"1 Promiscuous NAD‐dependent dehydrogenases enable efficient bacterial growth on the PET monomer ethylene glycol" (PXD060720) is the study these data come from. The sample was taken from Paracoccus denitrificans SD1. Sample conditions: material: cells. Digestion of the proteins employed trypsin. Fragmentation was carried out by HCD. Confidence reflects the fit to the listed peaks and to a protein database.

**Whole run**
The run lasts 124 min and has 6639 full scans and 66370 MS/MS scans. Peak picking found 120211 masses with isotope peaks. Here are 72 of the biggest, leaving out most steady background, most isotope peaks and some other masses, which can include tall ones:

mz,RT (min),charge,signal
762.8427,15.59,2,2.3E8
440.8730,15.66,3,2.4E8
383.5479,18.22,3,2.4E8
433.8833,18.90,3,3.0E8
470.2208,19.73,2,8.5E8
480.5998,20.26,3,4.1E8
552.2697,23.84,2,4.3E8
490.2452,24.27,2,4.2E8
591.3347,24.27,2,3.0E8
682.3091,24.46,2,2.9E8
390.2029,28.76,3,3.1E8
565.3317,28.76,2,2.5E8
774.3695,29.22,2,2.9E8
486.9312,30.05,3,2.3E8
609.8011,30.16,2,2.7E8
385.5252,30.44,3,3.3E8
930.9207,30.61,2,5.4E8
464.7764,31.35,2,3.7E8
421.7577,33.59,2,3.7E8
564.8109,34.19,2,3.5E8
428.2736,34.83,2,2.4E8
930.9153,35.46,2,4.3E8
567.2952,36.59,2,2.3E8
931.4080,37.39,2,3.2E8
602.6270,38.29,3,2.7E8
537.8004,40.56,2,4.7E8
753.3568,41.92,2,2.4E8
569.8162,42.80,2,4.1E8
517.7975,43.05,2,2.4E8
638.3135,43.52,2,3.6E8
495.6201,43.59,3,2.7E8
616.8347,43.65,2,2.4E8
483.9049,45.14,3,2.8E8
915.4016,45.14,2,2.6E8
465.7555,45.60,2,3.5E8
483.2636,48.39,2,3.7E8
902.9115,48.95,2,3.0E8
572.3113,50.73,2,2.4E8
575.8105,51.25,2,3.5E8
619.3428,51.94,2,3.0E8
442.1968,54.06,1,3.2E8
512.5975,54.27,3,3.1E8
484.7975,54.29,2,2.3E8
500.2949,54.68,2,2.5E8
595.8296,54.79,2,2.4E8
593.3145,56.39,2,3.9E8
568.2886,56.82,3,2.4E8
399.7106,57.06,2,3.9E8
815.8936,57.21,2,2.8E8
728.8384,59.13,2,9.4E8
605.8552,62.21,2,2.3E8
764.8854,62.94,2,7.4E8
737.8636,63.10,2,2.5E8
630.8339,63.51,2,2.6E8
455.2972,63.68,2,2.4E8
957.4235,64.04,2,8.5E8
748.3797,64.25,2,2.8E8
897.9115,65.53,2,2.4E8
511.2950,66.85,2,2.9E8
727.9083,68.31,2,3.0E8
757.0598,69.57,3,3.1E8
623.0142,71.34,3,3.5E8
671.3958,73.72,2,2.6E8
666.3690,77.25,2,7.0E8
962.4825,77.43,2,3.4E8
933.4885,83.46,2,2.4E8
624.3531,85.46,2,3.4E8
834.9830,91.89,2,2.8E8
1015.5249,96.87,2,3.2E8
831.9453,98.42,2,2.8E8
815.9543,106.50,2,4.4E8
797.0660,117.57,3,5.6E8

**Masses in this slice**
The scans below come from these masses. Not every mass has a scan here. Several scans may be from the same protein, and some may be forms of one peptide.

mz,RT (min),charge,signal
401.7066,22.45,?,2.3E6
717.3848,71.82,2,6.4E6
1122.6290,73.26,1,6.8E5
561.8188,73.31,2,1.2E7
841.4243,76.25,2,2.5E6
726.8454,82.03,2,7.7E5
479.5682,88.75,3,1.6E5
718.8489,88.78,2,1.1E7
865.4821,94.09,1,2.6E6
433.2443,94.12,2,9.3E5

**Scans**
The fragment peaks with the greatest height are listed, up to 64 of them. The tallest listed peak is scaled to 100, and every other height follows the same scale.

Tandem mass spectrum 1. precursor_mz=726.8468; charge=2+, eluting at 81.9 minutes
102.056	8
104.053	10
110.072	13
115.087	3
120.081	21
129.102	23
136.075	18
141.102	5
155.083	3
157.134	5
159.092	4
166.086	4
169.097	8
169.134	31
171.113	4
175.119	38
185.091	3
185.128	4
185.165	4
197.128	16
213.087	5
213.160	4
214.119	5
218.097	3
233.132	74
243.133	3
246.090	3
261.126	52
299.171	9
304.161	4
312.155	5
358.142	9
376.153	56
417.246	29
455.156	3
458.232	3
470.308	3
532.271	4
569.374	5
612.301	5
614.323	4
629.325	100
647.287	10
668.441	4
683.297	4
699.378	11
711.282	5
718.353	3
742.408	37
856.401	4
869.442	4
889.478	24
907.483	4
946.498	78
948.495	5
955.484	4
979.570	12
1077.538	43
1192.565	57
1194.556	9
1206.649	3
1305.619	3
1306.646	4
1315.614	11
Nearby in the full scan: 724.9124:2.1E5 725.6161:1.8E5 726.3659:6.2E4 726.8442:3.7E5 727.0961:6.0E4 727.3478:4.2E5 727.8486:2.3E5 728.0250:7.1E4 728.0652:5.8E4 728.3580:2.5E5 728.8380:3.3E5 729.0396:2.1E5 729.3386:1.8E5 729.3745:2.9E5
Matched peaks:
175.119 y1 +R
304.161 y2 +E
417.246 y3 +I
532.271 y4 +D
629.325 y5 +P
742.408 y6 +I
889.478 y7 +F
946.498 y8 +G
1077.538 y9 +M
1192.565 y10 +D
261.126 b2 +M[Oxidation]L
376.153 b3 +D
711.282 b6 +MGF
612.301 y5-NH3
197.128 b2-CH4SO
312.155 b3-CH4SO
358.142 b3-H2O
647.287 b6-CH4SO
233.132 a2
185.091 int PD-CO
213.087 int PD
243.133 int IE
102.056 E immonium
104.053 M immonium
120.081 F immonium
Sequence: M[Oxidation]LDMGFIPDIER
Assignment confidence: secure
From: DEAD-box ATP-dependent RNA helicase RhpA (DI616_04100, A0A533I9Z8)

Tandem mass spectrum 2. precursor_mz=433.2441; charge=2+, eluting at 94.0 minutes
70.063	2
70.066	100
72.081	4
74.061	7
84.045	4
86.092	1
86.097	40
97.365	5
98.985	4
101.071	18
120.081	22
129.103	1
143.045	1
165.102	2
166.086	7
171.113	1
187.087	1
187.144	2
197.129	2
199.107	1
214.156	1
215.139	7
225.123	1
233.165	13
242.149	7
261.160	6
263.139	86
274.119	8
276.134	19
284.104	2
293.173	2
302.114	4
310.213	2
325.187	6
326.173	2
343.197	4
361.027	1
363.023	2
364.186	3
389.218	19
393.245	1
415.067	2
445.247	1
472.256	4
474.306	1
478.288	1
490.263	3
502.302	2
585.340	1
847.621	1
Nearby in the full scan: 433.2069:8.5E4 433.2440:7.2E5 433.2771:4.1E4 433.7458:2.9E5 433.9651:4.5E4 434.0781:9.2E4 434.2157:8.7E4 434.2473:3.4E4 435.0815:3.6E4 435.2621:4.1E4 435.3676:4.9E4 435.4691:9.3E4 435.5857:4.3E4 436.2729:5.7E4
Matched peaks:
166.086 y1 +F
263.139 y2 +P
364.186 y3 +T
261.160 b2 +IF
389.218 b3 +Q
502.302 b4 +L
585.340 b5-H2O
233.165 a2
474.306 a4
171.113 int TP-CO
187.144 int LT-CO
197.129 int LT-H2O
199.107 int TP
214.156 int QL-CO
215.139 int LT
242.149 int QL
276.134 int FQ
325.187 int QLT-H2O
343.197 int QLT
490.263 int FQLT
70.066 P immonium
74.061 T immonium
84.045 Q-NH3 immonium
86.097 L/I immonium
101.071 Q immonium
120.081 F immonium
Sequence: IFQLTPF
Assignment confidence: probable
From: DEAD-box ATP-dependent RNA helicase RhpA (DI616_04100, A0A533I9Z8)

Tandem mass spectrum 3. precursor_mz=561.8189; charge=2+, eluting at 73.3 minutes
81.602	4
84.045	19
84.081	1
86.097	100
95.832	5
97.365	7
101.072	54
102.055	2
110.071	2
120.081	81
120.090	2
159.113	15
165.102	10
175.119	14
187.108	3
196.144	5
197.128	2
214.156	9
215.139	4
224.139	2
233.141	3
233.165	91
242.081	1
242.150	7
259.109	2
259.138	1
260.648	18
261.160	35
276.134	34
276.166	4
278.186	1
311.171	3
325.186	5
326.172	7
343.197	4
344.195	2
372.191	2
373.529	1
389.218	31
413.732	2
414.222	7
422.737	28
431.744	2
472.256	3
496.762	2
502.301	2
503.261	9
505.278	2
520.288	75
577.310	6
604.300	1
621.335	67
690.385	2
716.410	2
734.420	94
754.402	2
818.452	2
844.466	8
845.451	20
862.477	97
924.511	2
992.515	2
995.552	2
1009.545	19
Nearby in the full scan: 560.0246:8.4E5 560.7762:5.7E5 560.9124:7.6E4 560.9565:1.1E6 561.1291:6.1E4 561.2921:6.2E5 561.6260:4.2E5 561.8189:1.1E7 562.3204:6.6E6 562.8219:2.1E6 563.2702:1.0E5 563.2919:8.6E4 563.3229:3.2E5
Relative to scan 2, the neutral mass is about 257.15 Da heavier. Shared peaks include that scan's b2, b3 and b4. Moved by the same mass: that scan's y2 to 520.288 (y4 here), y3 to 621.335 (y5 here).
Matched peaks:
175.119 y1 +R
276.166 y2 +T
520.288 y4 +PF
260.648 y4²⁺
621.335 y5 +T
311.171 y5²⁺
734.420 y6 +L
862.477 y7 +Q
431.744 y7²⁺
1009.545 y8 +F
505.278 y8²⁺
261.160 b2 +IF
389.218 b3 +Q
502.301 b4 +L
259.138 y2-NH3
503.261 y4-NH3
716.410 y6-H2O
844.466 y7-H2O
845.451 y7-NH3
422.737 y7-H2O²⁺
992.515 y8-NH3
496.762 y8-NH3²⁺
372.191 b3-NH3
233.165 a2
197.128 int LT-H2O
214.156 int QL-CO
215.139 int LT
242.150 int QL
276.134 int FQ
325.186 int QLT-H2O
343.197 int QLT
84.045 Q-NH3 immonium
86.097 L/I immonium
101.072 Q immonium
120.081 F immonium
Sequence: IFQLTPFTR
Assignment confidence: secure
From: DEAD-box ATP-dependent RNA helicase RhpA (DI616_04100, A0A533I9Z8)

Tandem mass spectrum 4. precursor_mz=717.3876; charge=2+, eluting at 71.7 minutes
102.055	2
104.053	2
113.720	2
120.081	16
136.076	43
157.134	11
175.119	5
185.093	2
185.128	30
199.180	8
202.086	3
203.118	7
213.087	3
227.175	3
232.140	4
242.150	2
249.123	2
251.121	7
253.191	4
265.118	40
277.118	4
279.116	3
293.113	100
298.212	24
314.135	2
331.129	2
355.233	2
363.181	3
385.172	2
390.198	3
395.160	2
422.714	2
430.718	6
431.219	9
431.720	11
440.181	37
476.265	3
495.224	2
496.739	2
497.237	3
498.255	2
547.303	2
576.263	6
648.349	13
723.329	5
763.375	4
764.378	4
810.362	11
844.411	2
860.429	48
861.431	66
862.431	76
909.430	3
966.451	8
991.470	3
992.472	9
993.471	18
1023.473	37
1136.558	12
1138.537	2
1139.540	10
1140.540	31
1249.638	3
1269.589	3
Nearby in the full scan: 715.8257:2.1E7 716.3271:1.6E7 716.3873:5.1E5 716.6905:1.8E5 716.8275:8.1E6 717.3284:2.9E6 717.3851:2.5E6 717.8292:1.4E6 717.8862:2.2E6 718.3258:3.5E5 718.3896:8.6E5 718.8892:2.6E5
Matched peaks:
390.198 y3 +QDK
576.263 y5 +GE
723.329 y6 +F
810.362 y7 +S
909.430 y8 +V
966.451 y9 +G
1023.473 y10 +G
1136.558 y11 +I
1249.638 y12 +L
185.128 b2 +AL
298.212 b3 +L
157.134 a2
102.055 E immonium
120.081 F immonium
Sequence: ALLIGGVSFGEQDK
Assignment confidence: secure
From: DEAD-box ATP-dependent RNA helicase RhpA (DI616_04100, A0A533I9Z8)
Probable second peptide in the scan: YEFMPDTALMGR/2 at m/z 715.83, with y1 175.119, y2 232.140, b2 293.113, y3 363.181, b3 440.181, y4 476.265, y5 547.303, y6 648.349, y7 763.375, y8 860.429, y9 991.470, y10 1138.537

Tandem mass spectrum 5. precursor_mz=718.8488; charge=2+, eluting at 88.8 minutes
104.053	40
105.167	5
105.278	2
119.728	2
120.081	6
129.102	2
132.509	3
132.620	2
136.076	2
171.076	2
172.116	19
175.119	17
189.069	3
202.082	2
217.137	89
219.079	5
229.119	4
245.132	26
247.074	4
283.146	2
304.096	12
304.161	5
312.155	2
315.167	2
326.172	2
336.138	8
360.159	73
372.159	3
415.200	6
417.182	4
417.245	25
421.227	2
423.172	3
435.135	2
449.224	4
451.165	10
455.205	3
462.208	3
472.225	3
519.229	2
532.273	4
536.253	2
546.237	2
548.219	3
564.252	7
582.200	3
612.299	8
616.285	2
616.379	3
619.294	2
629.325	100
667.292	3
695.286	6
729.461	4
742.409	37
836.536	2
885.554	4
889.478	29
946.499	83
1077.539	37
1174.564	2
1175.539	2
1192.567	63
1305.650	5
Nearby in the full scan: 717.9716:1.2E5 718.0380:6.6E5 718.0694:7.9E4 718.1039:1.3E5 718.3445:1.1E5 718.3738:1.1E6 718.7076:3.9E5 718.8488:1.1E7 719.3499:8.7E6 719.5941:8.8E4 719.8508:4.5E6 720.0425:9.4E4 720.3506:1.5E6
Against scan 1, this peptide measures about 16.00 Da lighter. The peaks in common include that scan's y3, y4, y5, y6, y7, y8, y9 and y10. Moved by the same mass: that scan's b2 to 245.132, b3 to 360.159, b6 to 695.286.
Matched peaks:
175.119 y1 +R
304.161 y2 +E
417.245 y3 +I
532.273 y4 +D
629.325 y5 +P
742.409 y6 +I
889.478 y7 +F
946.499 y8 +G
1077.539 y9 +M
1192.567 y10 +D
1305.650 y11 +L
245.132 b2 +ML
360.159 b3 +D
548.219 b5 +MG
695.286 b6 +F
612.299 y5-NH3
1174.564 y10-H2O
1175.539 y10-NH3
217.137 a2
667.292 a6
189.069 int MG
219.079 int DM-CO
229.119 int LD
247.074 int DM
304.096 int DMG
326.172 int IPD
336.138 int MGF
417.182 int LDMG
449.224 int MGFI
451.165 int DMGF
104.053 M immonium
120.081 F immonium
Sequence: MLDMGFIPDIER
Assignment confidence: secure
From: DEAD-box ATP-dependent RNA helicase RhpA (DI616_04100, A0A533I9Z8)

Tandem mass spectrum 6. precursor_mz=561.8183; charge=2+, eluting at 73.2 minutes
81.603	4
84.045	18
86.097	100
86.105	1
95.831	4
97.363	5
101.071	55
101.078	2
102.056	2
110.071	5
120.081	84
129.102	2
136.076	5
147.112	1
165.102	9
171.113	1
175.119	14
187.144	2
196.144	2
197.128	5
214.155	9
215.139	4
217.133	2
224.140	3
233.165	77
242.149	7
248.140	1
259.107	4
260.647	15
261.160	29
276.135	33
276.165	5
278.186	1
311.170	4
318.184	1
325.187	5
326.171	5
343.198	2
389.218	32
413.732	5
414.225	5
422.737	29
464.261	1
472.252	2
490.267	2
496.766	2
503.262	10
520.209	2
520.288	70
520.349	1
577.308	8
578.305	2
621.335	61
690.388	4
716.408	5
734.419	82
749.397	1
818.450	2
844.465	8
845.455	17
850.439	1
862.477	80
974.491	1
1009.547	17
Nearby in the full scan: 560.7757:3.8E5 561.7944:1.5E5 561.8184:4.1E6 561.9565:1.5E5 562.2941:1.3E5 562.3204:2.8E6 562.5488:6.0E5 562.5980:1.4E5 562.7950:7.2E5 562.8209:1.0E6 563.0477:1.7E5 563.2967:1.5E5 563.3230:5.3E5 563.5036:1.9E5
The same precursor as scan 3 and at about the same time. The peaks in common include that scan's y2, y4, y4²⁺, y5, y5²⁺, y6, y7 and y8.
Matched peaks:
175.119 y1 +R
276.165 y2 +T
520.288 y4 +PF
260.647 y4²⁺
621.335 y5 +T
311.170 y5²⁺
734.419 y6 +L
862.477 y7 +Q
1009.547 y8 +F
261.160 b2 +IF
389.218 b3 +Q
503.262 y4-NH3
716.408 y6-H2O
844.465 y7-H2O
845.455 y7-NH3
422.737 y7-H2O²⁺
496.766 y8-NH3²⁺
233.165 a2
187.144 int LT-CO
197.128 int LT-H2O
214.155 int QL-CO
215.139 int LT
242.149 int QL
248.140 int FQ-CO
276.135 int FQ
325.187 int QLT-H2O
343.198 int QLT
490.267 int FQLT
84.045 Q-NH3 immonium
86.097 L/I immonium
101.071 Q immonium
120.081 F immonium
Sequence: IFQLTPFTR
Assignment confidence: secure
From: DEAD-box ATP-dependent RNA helicase RhpA (DI616_04100, A0A533I9Z8)

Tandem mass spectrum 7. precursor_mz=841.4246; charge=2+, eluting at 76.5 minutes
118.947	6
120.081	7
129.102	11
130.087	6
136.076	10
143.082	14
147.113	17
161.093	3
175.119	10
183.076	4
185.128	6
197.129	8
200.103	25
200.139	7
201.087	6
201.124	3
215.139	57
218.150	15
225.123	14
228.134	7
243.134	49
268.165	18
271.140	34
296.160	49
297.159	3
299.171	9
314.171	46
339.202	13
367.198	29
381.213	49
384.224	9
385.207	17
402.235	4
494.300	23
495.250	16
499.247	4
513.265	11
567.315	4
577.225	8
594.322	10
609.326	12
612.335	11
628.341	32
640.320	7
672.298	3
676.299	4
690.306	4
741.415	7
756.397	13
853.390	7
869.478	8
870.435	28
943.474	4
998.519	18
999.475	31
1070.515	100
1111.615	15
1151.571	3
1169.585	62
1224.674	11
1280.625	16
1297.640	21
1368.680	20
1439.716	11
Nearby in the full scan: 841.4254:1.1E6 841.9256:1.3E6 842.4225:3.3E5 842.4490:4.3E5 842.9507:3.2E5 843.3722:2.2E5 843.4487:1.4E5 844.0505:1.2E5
Matched peaks:
147.113 y1 +K
218.150 y2 +A
381.213 y3 +Y
494.300 y4 +I
609.326 y5 +D
756.397 y6 +F
870.435 y7 +N
999.475 y8 +E
1070.515 y9 +A
1169.585 y10 +V
1297.640 y11 +Q
1368.680 y12 +A
1439.716 y13 +A
243.134 b2 +EL
314.171 b3 +A
385.207 b4 +A
513.265 b5 +Q
612.335 b6 +V
129.102 y1-H2O
130.087 y1-NH3
200.139 y2-H2O
201.124 y2-NH3
1151.571 y10-H2O
1280.625 y11-NH3
640.320 y11-H2O²⁺
225.123 b2-H2O
296.160 b3-H2O
367.198 b4-H2O
495.250 b5-H2O
594.322 b6-H2O
215.139 a2
143.082 int AA
183.076 int AE-H2O
185.128 int LA
200.103 int AQ
201.087 int AE
228.134 int QV
271.140 int AAQ
299.171 int AQV
384.224 int LAAQ
120.081 F immonium
136.076 Y immonium
Sequence: ELAAQVAENFDIYAK
Assignment confidence: secure
From: DEAD-box ATP-dependent RNA helicase RhpA (DI616_04100, A0A533I9Z8)

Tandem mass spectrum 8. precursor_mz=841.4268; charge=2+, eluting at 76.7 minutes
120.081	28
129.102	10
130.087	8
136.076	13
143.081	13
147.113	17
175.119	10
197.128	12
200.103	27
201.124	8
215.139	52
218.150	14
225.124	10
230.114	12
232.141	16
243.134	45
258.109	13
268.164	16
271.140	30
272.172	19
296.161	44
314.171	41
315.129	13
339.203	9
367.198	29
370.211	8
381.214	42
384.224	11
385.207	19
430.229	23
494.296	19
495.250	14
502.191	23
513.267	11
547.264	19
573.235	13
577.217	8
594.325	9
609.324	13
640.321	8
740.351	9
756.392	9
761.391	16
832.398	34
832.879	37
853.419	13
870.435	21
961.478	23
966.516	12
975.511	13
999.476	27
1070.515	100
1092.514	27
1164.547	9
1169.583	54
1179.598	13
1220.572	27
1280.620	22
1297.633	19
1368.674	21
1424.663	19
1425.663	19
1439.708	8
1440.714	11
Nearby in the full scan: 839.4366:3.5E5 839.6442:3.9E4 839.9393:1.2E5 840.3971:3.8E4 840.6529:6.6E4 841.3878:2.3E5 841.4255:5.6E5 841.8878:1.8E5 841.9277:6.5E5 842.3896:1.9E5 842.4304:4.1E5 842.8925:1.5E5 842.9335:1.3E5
The same precursor as scan 7 and at about the same time. Shared peaks include that scan's y6, y7, y8, y9, y10, y11, y12 and y13.
Matched peaks:
147.113 y1 +K
218.150 y2 +A
381.214 y3 +Y
494.296 y4 +I
609.324 y5 +D
756.392 y6 +F
870.435 y7 +N
999.476 y8 +E
1070.515 y9 +A
1169.583 y10 +V
1297.633 y11 +Q
1368.674 y12 +A
1439.708 y13 +A
243.134 b2 +EL
314.171 b3 +A
385.207 b4 +A
513.267 b5 +Q
129.102 y1-H2O
130.087 y1-NH3
201.124 y2-NH3
1280.620 y11-NH3
640.321 y11-H2O²⁺
225.124 b2-H2O
296.161 b3-H2O
367.198 b4-H2O
495.250 b5-H2O
594.325 b6-H2O
215.139 a2
143.081 int AA
200.103 int AQ
271.140 int AAQ
315.129 int AEN
384.224 int LAAQ
120.081 F immonium
136.076 Y immonium
1440.714 y13 isotope
Sequence: ELAAQVAENFDIYAK
Assignment confidence: secure
From: DEAD-box ATP-dependent RNA helicase RhpA (DI616_04100, A0A533I9Z8)

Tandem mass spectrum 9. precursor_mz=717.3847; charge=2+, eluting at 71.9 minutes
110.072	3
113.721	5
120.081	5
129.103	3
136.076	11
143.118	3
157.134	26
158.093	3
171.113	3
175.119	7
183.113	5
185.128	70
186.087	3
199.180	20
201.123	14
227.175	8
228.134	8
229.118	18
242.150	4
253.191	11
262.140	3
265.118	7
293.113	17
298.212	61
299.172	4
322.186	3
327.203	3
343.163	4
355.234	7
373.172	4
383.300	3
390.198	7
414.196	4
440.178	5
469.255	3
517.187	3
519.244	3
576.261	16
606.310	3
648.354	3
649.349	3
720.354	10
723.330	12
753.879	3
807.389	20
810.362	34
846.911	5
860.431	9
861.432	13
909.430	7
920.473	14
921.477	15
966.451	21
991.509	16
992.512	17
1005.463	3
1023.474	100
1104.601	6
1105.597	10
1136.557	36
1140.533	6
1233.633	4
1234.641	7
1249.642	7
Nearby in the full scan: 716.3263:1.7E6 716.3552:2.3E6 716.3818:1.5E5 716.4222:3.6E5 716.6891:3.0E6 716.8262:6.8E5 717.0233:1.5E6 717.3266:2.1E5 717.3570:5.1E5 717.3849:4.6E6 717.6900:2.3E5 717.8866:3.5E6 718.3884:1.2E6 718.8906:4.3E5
The same precursor as scan 4 and at about the same time. Shared peaks include that scan's y5, y6, y7, y8, y9, y10, y11 and y12.
Matched peaks:
262.140 y2 +DK
390.198 y3 +Q
519.244 y4 +E
576.261 y5 +G
723.330 y6 +F
810.362 y7 +S
909.430 y8 +V
966.451 y9 +G
1023.474 y10 +G
1136.557 y11 +I
1249.642 y12 +L
185.128 b2 +AL
298.212 b3 +L
129.103 y1-H2O
373.172 y3-NH3
1005.463 y10-H2O
157.134 a2
143.118 int IG-CO
171.113 int IG
199.180 int LL-CO
227.175 int LL
228.134 int IGG
327.203 int IGGV
120.081 F immonium
Sequence: ALLIGGVSFGEQDK
Assignment confidence: secure
From: DEAD-box ATP-dependent RNA helicase RhpA (DI616_04100, A0A533I9Z8)
Probable second peptide in the scan: IDINADGSQELALSGGHFFR/3 at m/z 716.35, with y1 175.119, b2 229.118, y2 322.186, y3 469.255, y4 606.310, y6 720.354, y7 807.389, y8 920.473, y9 991.509, y10 1104.601, y11 1233.633

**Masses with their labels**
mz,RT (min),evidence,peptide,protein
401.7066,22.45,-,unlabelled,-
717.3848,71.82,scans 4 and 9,ALLIGGVSFGEQDK,DEAD-box ATP-dependent RNA helicase RhpA (A0A533I9Z8)
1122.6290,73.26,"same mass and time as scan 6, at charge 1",IFQLTPFTR,DEAD-box ATP-dependent RNA helicase RhpA (A0A533I9Z8)
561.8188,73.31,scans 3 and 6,IFQLTPFTR,DEAD-box ATP-dependent RNA helicase RhpA (A0A533I9Z8)
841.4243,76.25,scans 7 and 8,ELAAQVAENFDIYAK,DEAD-box ATP-dependent RNA helicase RhpA (A0A533I9Z8)
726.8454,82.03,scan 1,M[Oxidation]LDMGFIPDIER,DEAD-box ATP-dependent RNA helicase RhpA (A0A533I9Z8)
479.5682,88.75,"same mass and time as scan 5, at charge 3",MLDMGFIPDIER,DEAD-box ATP-dependent RNA helicase RhpA (A0A533I9Z8)
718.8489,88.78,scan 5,MLDMGFIPDIER,DEAD-box ATP-dependent RNA helicase RhpA (A0A533I9Z8)
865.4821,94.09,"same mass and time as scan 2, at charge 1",IFQLTPF,DEAD-box ATP-dependent RNA helicase RhpA (A0A533I9Z8)
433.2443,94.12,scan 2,IFQLTPF,DEAD-box ATP-dependent RNA helicase RhpA (A0A533I9Z8)

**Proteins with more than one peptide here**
- Scans 1, 2, 3, 4, 5, 6, 7, 8 and 9: 5 peptides of DEAD-box ATP-dependent RNA helicase RhpA (DI616_04100, A0A533I9Z8). These scans cover residues 84-98, 105-118 and 159-179 of its 713 residues.